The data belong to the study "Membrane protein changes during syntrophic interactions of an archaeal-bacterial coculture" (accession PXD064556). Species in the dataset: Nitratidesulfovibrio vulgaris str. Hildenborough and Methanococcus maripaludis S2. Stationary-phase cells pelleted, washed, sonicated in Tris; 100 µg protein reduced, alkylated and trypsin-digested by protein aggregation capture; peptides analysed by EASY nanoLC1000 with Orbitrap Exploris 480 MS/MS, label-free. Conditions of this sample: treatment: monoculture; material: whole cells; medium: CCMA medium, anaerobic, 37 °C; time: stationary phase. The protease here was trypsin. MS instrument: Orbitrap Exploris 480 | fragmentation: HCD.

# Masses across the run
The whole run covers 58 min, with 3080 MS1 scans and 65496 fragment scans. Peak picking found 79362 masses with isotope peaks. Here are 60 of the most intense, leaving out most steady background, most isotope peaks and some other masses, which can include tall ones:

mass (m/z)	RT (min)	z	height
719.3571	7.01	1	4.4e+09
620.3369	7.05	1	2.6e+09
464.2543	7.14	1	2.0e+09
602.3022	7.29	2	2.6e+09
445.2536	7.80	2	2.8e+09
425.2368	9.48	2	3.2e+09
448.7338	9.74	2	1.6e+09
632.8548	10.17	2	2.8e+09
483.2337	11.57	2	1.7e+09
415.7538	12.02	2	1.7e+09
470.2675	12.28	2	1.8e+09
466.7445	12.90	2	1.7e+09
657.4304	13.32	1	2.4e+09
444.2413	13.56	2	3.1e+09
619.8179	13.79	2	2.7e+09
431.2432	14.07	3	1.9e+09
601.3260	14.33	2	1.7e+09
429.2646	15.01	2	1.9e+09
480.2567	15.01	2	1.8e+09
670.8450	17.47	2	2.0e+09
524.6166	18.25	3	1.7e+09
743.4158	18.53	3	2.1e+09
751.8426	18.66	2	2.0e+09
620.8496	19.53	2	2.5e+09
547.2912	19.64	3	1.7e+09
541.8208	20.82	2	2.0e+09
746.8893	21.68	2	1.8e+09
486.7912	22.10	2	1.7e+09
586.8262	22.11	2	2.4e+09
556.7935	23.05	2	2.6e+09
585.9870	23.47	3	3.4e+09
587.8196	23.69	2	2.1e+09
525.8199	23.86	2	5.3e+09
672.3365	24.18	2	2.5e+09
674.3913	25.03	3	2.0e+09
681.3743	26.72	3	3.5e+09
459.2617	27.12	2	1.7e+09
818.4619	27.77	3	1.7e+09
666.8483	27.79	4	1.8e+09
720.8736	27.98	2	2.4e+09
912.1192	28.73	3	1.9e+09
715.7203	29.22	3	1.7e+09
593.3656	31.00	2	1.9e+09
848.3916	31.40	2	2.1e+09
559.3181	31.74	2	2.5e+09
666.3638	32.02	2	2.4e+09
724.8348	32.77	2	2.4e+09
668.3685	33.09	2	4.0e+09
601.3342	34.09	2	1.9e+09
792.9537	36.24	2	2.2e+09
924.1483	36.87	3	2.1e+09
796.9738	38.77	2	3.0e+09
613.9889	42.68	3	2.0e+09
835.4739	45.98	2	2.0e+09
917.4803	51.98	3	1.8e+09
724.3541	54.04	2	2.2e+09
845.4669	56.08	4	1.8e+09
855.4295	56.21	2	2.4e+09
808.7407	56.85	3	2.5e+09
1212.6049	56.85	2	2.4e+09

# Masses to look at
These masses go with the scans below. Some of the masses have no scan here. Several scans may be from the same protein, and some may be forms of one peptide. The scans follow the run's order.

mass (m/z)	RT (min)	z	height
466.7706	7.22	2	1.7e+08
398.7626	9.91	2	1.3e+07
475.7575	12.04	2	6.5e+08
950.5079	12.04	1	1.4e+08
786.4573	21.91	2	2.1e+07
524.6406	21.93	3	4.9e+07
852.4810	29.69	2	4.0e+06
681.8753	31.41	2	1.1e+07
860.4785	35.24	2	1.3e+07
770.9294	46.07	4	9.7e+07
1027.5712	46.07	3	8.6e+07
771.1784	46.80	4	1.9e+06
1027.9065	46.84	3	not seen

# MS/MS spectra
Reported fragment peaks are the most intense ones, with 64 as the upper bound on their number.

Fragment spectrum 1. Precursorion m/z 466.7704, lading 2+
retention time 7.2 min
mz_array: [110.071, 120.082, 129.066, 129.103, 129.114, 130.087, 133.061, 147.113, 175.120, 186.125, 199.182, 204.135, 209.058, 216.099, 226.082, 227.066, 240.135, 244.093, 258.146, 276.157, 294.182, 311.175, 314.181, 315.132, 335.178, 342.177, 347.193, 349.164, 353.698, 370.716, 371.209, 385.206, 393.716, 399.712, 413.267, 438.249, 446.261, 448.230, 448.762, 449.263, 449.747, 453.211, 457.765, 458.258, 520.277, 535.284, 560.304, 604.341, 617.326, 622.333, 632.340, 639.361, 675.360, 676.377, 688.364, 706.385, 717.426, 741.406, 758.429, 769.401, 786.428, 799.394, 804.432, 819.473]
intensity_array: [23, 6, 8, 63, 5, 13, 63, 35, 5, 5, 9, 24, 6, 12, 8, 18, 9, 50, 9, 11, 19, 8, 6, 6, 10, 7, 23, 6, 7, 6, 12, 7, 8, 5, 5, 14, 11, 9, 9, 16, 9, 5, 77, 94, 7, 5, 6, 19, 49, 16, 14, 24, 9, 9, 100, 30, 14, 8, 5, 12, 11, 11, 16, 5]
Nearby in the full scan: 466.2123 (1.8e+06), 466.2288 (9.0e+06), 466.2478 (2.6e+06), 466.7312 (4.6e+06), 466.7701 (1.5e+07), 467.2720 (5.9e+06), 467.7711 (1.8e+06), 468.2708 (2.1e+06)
Top candidate: QKRPEFK
How sure: 85%
From: Large ribosomal subunit protein eL32 (rpl32e, Q6LXD6)
What each peak is:
120.082,immonium F
129.103,y1-H2O
129.114,immonium R
130.087,y1-NH3
147.113,y1
240.135,b2-NH3
294.182,y2
311.175,b5-H2O++
385.206,b6-NH3++
393.716,b6++
413.267,b3
457.765,precursor-H2O++
458.258,precursor-NH3++
520.277,y4
622.333,b5-NH3
639.361,b5
676.377,y5
758.429,a6
769.401,b6-NH3
786.428,b6

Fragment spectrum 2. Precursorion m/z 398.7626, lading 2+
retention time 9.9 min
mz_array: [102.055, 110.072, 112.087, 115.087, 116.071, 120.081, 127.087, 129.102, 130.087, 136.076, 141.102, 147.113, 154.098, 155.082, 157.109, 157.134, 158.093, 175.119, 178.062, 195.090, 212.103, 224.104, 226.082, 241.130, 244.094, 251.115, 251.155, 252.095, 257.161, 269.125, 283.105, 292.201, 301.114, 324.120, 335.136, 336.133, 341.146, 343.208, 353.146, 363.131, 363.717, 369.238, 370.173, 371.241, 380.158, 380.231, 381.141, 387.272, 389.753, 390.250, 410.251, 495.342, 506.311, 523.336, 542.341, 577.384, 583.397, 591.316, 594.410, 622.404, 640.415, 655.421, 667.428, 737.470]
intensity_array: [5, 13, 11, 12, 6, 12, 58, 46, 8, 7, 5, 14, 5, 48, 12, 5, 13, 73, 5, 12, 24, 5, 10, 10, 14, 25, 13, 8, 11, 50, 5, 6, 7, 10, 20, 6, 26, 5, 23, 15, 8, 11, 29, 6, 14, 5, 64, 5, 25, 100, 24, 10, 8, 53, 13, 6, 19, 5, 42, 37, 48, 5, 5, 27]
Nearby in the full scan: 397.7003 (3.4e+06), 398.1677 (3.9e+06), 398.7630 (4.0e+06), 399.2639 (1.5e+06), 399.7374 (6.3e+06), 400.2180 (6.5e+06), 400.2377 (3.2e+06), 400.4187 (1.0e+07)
Top candidate: RGPVLVR
How sure: 95%
From: Large ribosomal subunit protein eL32 (rpl32e, Q6LXD6)
What each peak is:
112.087,immonium R-NH3
157.109,y1-H2O
158.093,y1-NH3
175.119,y1
257.161,y2-NH3
292.201,y5++
387.272,y3
389.753,precursor-H2O++
390.250,precursor-NH3++
410.251,b4
495.342,a5
506.311,b5-NH3
523.336,b5
583.397,y5
594.410,a6
622.404,b6
640.415,y6

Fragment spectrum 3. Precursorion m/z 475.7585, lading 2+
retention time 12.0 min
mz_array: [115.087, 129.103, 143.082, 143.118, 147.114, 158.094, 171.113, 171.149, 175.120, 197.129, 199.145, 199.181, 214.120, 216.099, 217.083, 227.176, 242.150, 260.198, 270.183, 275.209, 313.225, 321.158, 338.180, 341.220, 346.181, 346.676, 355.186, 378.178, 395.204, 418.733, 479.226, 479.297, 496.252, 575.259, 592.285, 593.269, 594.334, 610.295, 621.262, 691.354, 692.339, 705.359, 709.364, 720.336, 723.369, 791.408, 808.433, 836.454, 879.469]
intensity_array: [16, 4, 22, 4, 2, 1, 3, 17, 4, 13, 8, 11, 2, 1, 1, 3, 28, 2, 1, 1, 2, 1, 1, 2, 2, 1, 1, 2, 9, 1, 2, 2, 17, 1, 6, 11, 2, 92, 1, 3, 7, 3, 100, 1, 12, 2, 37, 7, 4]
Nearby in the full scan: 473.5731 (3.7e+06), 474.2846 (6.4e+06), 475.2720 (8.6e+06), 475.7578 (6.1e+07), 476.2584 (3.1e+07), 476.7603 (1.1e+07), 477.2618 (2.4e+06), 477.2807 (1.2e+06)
Top candidate: AAVVNTGYR
How sure: 99%
From: Large ribosomal subunit protein eL32 (rpl32e, Q6LXD6)
What each peak is:
115.087,a2
143.082,b2
143.118,AV-CO internal
158.094,y1-NH3
171.113,AV internal
171.149,VV-CO internal
175.120,y1
199.145,VV internal
214.120,VN internal
216.099,NT internal
242.150,b3
270.183,AVV internal
313.225,a4
321.158,y2-NH3
338.180,y2
341.220,b4
346.181,y6-H2O++
346.676,y6-NH3++
355.186,y6++
378.178,y3-NH3
395.204,y3
479.226,y4-NH3
496.252,y4
592.285,y5-H2O
593.269,y5-NH3
610.295,y5
691.354,y6-H2O
692.339,y6-NH3
709.364,y6
791.408,y7-NH3
808.433,y7
879.469,y8

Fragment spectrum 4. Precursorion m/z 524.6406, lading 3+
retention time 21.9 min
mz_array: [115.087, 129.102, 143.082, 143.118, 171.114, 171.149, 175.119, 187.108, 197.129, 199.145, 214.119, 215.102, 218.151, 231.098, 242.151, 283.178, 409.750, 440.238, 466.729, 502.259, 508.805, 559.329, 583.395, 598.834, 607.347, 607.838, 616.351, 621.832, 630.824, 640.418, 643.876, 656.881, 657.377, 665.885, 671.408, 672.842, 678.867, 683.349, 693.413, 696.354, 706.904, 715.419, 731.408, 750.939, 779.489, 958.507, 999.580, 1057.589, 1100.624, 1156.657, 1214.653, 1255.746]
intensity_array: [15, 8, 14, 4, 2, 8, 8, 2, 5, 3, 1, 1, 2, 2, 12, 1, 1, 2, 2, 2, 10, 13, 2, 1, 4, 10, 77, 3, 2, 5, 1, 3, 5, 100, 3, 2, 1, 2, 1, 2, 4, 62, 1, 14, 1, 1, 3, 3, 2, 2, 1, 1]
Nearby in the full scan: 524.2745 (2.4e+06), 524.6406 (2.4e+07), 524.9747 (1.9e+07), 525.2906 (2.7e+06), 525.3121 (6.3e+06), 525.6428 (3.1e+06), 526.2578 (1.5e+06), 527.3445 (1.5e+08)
Against scan 3, this peptide measures about 621.40 Da heavier. Shared peaks include scan 3's b2, b3 and y1. Moved by the same mass, divided by the ion's charge: scan 3's y6++ to 665.885 (y12++ here).
Top candidate: AAVVNTGYRGPVLVR
How sure: 99%
From: Large ribosomal subunit protein eL32 (rpl32e, Q6LXD6)
What each peak is:
115.087,a2
143.082,b2
143.118,AV-CO internal
171.114,AV internal
171.149,VV-CO internal
175.119,y1
197.129,PV internal
199.145,VV internal
214.119,VN internal
242.151,b3
508.805,y9++
559.329,y10++
583.395,y5
607.347,y11-H2O++
607.838,y11-NH3++
616.351,y11++
640.418,y6
656.881,y12-H2O++
657.377,y12-NH3++
665.885,y12++
706.904,y13-NH3++
715.419,y13++
750.939,y14++
779.489,y7-NH3
999.580,y9-NH3
1100.624,y10-NH3

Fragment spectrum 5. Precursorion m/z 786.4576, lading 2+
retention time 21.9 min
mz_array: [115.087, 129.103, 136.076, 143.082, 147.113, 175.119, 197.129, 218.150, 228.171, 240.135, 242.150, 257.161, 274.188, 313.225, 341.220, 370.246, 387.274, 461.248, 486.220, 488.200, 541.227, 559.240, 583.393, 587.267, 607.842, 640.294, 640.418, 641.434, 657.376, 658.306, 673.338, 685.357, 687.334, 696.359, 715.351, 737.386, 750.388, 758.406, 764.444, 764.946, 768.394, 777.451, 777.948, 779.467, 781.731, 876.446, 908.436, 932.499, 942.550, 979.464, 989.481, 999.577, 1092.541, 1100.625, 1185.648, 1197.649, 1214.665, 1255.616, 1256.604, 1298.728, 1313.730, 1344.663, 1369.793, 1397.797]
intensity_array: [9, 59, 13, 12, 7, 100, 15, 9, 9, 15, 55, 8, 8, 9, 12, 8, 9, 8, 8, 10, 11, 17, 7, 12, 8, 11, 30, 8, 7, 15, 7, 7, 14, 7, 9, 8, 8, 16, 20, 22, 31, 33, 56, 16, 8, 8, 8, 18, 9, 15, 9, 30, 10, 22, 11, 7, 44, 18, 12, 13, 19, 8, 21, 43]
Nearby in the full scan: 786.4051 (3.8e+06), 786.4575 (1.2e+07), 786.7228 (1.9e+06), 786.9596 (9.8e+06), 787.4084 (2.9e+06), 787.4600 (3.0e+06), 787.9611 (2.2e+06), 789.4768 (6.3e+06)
Same neutral mass as scan 4, in a different charge state and at about the same time. Recurring here: that scan's b2, b3, y1, y5 and y6.
Top candidate: AAVVNTGYRGPVLVR
How sure: 99%
From: Large ribosomal subunit protein eL32 (rpl32e, Q6LXD6)
What each peak is:
115.087,a2
136.076,immonium Y
143.082,b2
175.119,y1
197.129,PV internal
242.150,b3
257.161,y2-NH3
274.188,y2
313.225,a4
341.220,b4
370.246,y3-NH3
387.274,y3
583.393,y5
607.842,y11-NH3++
640.418,y6
657.376,y12-NH3++
777.451,precursor-H2O++
777.948,precursor-NH3++
932.499,b9
942.550,y8-NH3
999.577,y9-NH3
1100.625,y10-NH3
1185.648,b12
1214.665,y11-NH3
1298.728,b13
1313.730,y12-NH3
1369.793,a14
1397.797,b14

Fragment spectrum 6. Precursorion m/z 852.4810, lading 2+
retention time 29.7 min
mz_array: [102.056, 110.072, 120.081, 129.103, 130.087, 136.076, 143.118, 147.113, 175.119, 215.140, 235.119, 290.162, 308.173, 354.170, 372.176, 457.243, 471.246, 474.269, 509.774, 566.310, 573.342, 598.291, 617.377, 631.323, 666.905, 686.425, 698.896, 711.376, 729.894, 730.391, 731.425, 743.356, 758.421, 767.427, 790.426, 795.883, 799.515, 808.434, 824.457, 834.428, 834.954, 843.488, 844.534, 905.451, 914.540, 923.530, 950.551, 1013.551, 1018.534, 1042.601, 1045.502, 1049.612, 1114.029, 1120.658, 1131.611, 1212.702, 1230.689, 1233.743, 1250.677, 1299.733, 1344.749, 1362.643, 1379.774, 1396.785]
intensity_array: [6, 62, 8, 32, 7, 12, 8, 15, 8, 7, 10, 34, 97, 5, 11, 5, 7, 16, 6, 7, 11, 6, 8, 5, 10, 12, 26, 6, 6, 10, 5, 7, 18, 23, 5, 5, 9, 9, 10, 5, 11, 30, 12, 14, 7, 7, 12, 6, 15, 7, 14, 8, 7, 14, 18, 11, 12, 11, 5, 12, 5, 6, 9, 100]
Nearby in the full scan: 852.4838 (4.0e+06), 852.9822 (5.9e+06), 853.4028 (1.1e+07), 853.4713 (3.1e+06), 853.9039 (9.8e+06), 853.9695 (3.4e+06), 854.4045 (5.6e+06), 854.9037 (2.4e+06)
Top candidate: GLHPSGLQDILVNNVK
How sure: 99%
From: Large ribosomal subunit protein eL32 (rpl32e, Q6LXD6)
What each peak is:
110.072,immonium H
129.103,y1-H2O
130.087,y1-NH3
143.118,a2
147.113,y1
235.119,HP internal
290.162,b3-H2O
308.173,b3
457.243,y4-NH3
474.269,y4
509.774,b10++
566.310,b11++
573.342,y5
598.291,PSGLQD internal
686.425,y6
698.896,y13++
729.894,b14++
730.391,b14++ 13C
758.421,y14-H2O++
767.427,y14++
790.426,b8
799.515,y7
843.488,precursor-H2O++
905.451,b9
914.540,y8
1018.534,b10
1042.601,y9
1131.611,b11
1212.702,y11
1230.689,b12
1299.733,y12
1344.749,b13
1379.774,y13-NH3
1396.785,y13

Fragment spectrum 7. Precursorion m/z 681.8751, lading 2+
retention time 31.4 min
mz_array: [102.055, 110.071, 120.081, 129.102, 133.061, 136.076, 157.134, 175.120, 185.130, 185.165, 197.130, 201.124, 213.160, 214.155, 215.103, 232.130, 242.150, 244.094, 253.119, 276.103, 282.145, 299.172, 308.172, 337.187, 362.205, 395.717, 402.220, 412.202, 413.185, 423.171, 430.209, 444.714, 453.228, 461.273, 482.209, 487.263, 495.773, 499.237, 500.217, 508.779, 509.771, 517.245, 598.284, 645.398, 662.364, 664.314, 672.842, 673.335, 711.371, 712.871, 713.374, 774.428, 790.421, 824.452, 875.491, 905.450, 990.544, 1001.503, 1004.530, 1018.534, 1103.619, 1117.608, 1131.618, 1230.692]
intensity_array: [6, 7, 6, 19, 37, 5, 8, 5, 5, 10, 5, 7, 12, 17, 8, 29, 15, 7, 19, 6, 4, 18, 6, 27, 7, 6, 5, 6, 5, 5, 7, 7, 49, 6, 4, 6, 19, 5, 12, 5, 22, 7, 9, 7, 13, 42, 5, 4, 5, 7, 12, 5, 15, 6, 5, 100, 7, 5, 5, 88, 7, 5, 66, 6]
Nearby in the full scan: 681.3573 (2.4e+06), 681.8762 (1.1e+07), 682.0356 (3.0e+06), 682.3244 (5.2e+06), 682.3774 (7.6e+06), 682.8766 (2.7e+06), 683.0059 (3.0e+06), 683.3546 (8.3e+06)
Compared with scan 6, this peptide measures about 341.21 Da lighter. Recurring here: scan 6's b3, b8, b9, b10, b10++, b11 and b12. Shifted by that mass: that scan's y4 to 133.061 (y1 here), y5 to 232.130 (y2 here).
Top candidate: GLHPSGLQDILVN
How sure: 99%
From: Large ribosomal subunit protein eL32 (rpl32e, Q6LXD6)
What each peak is:
110.071,immonium H
133.061,y1
185.165,LV-CO internal
213.160,LV internal
214.155,LQ-CO internal
215.103,y2-NH3
232.130,y2
242.150,LQ internal
244.094,QD internal
299.172,GLQ internal
308.172,b3
395.717,b8++
444.714,b9-NH3++
453.228,b9++
509.771,b10++
598.284,PSGLQD internal
662.364,b7
790.421,b8
905.450,b9
990.544,a10
1001.503,b10-NH3
1018.534,b10
1103.619,a11
1131.618,b11
1230.692,b12

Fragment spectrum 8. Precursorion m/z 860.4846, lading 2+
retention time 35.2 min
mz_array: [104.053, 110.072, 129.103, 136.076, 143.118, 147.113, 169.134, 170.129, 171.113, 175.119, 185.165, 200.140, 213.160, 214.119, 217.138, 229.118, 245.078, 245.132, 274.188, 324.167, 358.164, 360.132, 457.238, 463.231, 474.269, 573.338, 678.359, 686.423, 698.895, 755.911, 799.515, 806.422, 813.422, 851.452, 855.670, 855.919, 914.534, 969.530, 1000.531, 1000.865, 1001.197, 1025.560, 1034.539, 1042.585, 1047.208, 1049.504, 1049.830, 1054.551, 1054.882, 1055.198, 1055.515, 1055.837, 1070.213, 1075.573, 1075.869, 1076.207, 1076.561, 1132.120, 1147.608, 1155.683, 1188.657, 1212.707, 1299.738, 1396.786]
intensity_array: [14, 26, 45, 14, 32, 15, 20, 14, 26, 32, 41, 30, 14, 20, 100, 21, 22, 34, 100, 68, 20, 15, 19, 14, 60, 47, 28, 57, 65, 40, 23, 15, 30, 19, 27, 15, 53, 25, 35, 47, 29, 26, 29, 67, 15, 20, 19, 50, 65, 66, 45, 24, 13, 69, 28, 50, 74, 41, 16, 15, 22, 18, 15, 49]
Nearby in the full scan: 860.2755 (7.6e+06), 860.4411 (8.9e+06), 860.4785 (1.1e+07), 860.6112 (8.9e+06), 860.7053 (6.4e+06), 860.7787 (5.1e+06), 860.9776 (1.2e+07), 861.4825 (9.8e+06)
Relative to scan 6, this peptide measures about 16.01 Da heavier. Shared peaks include that scan's y6, y7, y8, y9, y11, y12, y13 and y13++. Shifted by that mass: that scan's b8 to 806.422, b10 to 1034.539, b11 to 1147.608.
Top candidate: GLH[+15.9949]PSGLQDILVNNVK
How sure: 90%
From: Large ribosomal subunit protein eL32 (rpl32e, Q6LXD6)
What each peak is:
110.072,immonium H
129.103,y1-H2O
143.118,a2
147.113,y1
171.113,b2
324.167,b3
457.238,y4-NH3
474.269,y4
573.338,y5
678.359,b7
686.423,y6
698.895,y13++
799.515,y7
806.422,b8
914.534,y8
1025.560,y9-NH3
1034.539,b10
1042.585,y9
1147.608,b11
1155.683,y10
1212.707,y11
1299.738,y12
1396.786,y13

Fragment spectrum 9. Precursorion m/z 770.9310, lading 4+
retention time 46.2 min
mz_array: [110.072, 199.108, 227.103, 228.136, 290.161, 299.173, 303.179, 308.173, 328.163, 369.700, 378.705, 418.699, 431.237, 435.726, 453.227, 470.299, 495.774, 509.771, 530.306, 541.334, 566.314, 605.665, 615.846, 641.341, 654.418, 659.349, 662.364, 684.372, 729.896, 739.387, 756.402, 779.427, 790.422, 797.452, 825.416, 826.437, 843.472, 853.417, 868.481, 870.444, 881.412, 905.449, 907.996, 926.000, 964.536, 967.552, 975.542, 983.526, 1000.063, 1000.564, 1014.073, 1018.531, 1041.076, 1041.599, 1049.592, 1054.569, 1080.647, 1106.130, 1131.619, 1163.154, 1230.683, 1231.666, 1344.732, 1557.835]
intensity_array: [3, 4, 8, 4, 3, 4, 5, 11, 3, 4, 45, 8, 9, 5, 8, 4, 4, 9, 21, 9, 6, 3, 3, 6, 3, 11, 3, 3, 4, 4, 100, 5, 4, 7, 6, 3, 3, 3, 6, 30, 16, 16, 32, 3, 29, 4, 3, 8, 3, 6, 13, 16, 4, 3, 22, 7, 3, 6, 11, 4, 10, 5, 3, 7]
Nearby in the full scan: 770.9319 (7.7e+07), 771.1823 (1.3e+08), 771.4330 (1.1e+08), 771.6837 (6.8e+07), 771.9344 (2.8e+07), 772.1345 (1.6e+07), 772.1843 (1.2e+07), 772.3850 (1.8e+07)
Against scan 6, this peptide measures about 1376.75 Da heavier. The peaks in common include that scan's b9, b10, b10++, b11, b11++, b12, b13 and b14++.
Top candidate: GLHPSGLQDILVNNVKELVALNPEVQGAR
How sure: 99%
From: Large ribosomal subunit protein eL32 (rpl32e, Q6LXD6)
What each peak is:
110.072,immonium H
199.108,PE-CO internal
227.103,PE internal
228.136,LN internal
290.161,b3-H2O
299.173,GLQ internal
303.179,y3
308.173,b3
328.163,VNN internal
369.700,y7-H2O++
378.705,y7++
431.237,y4
435.726,y8++
453.227,b9++
470.299,VKEL internal
509.771,b10++
530.306,y5
566.314,b11++
605.665,b17+++
615.846,b12++
641.341,y6-H2O
659.349,y6
662.364,b7
729.896,b14++
756.402,y7
779.427,b15++
790.422,b8
843.472,b16++
853.417,y8-NH3
870.444,y8
905.449,b9
907.996,b17++
964.536,b18++
975.542,y18++
983.526,y9
1014.073,b19++
1018.531,b10
1041.076,b20-NH3++
1049.592,b20++
1054.569,y10
1106.130,b21++
1131.619,b11
1163.154,b22++
1230.683,b12
1344.732,b13
1557.835,b15

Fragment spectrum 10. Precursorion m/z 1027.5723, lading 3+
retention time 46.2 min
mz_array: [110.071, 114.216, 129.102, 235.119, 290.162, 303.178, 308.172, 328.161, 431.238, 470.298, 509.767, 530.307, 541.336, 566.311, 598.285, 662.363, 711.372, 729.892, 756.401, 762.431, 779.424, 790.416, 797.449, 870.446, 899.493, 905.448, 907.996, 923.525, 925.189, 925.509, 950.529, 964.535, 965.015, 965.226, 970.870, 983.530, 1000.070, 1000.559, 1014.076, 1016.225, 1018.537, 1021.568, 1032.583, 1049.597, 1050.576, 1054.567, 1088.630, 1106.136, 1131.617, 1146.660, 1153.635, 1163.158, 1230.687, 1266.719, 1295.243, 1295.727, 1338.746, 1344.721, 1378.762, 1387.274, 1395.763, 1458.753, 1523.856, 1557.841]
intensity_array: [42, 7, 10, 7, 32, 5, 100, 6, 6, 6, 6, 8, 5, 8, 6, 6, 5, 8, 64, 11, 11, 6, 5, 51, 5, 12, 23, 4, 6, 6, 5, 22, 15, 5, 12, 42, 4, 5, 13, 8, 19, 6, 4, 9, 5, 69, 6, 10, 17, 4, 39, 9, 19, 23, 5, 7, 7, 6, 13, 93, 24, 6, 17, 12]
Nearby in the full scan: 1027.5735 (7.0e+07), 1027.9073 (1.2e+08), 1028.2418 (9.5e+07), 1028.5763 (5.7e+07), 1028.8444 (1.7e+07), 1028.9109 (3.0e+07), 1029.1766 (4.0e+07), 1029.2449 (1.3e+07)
The same neutral mass as scan 9, at another charge and at about the same time. The peaks in common include that scan's b22++, y3, y4, y5, y7, y8, y9 and y10.
Top candidate: GLHPSGLQDILVNNVKELVALNPEVQGAR
How sure: 99%
From: Large ribosomal subunit protein eL32 (rpl32e, Q6LXD6)
What each peak is:
110.071,immonium H
235.119,HP internal
290.162,b3-H2O
303.178,y3
308.172,b3
328.161,VNN internal
431.238,y4
470.298,VKEL internal
509.767,b10++
530.307,y5
566.311,b11++
598.285,PSGLQD internal
662.363,b7
729.892,b14++
756.401,y7
762.431,y14++
779.424,b15++
790.416,b8
870.446,y8
905.448,b9
907.996,b17++
964.535,b18++
970.870,y27+++
983.530,y9
1014.076,b19++
1018.537,b10
1021.568,precursor-H2O+++
1049.597,b20++
1054.567,y10
1088.630,y20++
1106.136,b21++
1131.617,b11
1153.635,y11
1163.158,b22++
1230.687,b12
1266.719,y12
1338.746,y25++
1344.721,b13
1378.762,y26-NH3++
1387.274,y26++
1395.763,y13
1523.856,y14
1557.841,b15

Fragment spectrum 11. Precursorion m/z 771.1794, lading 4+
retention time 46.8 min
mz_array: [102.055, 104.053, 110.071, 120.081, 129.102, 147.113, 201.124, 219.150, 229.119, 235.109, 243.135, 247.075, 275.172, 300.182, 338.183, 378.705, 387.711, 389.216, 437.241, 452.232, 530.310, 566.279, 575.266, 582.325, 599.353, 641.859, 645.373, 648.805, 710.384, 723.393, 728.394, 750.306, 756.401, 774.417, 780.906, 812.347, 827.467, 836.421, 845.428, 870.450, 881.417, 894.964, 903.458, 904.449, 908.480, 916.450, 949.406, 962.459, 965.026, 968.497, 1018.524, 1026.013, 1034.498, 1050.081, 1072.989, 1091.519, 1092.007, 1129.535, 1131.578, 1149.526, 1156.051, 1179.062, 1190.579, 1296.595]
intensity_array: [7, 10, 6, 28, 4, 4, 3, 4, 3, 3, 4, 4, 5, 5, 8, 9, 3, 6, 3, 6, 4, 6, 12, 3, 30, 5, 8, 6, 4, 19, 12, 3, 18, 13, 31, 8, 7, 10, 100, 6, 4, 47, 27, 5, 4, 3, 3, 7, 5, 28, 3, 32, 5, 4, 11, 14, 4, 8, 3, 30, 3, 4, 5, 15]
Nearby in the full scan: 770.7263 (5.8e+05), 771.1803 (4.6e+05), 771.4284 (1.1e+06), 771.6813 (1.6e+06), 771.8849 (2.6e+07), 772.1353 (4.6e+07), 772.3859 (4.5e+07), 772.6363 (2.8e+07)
Top candidate: GLHPSGLQDILVNN[+0.9840]VKELVALNPEVQGAR
How sure: 35%
Close rivals: GLHPSGLQDILVN[+0.9840]NVKELVALNPEVQGAR (prob. 30%)
Same sequence; the site is what is uncertain.
From: Large ribosomal subunit protein eL32 (rpl32e, Q6LXD6), if the peptide is right
What each peak is, assuming the first:
102.055,immonium E
110.071,immonium H
378.705,y7++
530.310,y5
756.401,y7
870.450,y8
908.480,b17++
965.026,b18++
1018.524,b10
1050.081,b20++

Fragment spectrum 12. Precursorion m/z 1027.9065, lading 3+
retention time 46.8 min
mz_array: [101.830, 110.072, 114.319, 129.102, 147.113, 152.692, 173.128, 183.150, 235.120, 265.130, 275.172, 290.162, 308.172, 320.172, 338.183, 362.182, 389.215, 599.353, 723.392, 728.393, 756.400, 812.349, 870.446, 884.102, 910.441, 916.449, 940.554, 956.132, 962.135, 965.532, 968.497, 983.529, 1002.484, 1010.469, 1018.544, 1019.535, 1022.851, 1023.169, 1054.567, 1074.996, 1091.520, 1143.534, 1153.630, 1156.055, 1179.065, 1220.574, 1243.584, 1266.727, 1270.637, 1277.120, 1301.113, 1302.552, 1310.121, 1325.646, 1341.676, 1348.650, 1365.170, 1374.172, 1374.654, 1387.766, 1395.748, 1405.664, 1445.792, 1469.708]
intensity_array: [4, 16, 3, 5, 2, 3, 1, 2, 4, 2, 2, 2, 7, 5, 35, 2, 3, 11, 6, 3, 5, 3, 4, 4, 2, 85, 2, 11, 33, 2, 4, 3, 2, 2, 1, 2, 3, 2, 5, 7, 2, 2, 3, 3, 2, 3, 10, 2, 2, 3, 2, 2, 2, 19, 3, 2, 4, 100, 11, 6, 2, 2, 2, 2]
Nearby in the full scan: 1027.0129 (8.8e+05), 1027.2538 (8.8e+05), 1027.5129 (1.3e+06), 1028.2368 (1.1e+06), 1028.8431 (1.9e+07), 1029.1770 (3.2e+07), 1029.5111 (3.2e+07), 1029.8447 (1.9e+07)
Top candidate: GLHPSGLQDILVNNVKELVALNPEVQGAR isolated at M+1
How sure: 55%
Close rivals: GLHPSGLQ[+0.9840]DILVNNVKELVALNPEVQGAR (prob. 10%); GLHPSGLQDILVNN[+0.9840]VKELVALNPEVQGAR (prob. 10%); GLHPSGLQDILVN[+0.9840]NVKELVALNPEVQGAR (prob. 10%)
From: Large ribosomal subunit protein eL32 (rpl32e, Q6LXD6)
What each peak is, assuming the first:
110.072,immonium H
290.162,b3-H2O
308.172,b3
756.400,y7
870.446,y8
965.532,y9-H2O
983.529,y9
1018.544,b10
1054.567,y10
1153.630,y11
1266.727,y12
1395.748,y13

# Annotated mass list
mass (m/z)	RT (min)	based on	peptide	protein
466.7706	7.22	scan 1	QKRPEFK	rpl32e
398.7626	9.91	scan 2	RGPVLVR	rpl32e
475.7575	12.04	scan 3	AAVVNTGYR	rpl32e
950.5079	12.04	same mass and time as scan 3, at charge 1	AAVVNTGYR	rpl32e
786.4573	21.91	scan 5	AAVVNTGYRGPVLVR	rpl32e
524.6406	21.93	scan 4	AAVVNTGYRGPVLVR	rpl32e
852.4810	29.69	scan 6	GLHPSGLQDILVNNVK	rpl32e
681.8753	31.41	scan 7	GLHPSGLQDILVN	rpl32e
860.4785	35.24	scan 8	GLH[+15.9949]PSGLQDILVNNVK	rpl32e
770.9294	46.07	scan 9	GLHPSGLQDILVNNVKELVALNPEVQGAR	rpl32e
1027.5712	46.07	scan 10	GLHPSGLQDILVNNVKELVALNPEVQGAR	rpl32e
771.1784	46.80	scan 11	GLHPSGLQDILVNN[+0.9840]VKELVALNPEVQGAR (only a guess)	rpl32e, if the peptide is right
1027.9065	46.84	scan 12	GLHPSGLQDILVNNVKELVALNPEVQGAR isolated at M+1 (modification uncertain)	rpl32e

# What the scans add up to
- Scans 1, 2, 3, 4, 5, 6, 7, 8, 9, 10 and 12: 7 peptides of Large ribosomal subunit protein eL32 (rpl32e, Q6LXD6). These scans cover residues 16-22 and 54-97 of its 135 residues. Scan 11 may belong here too.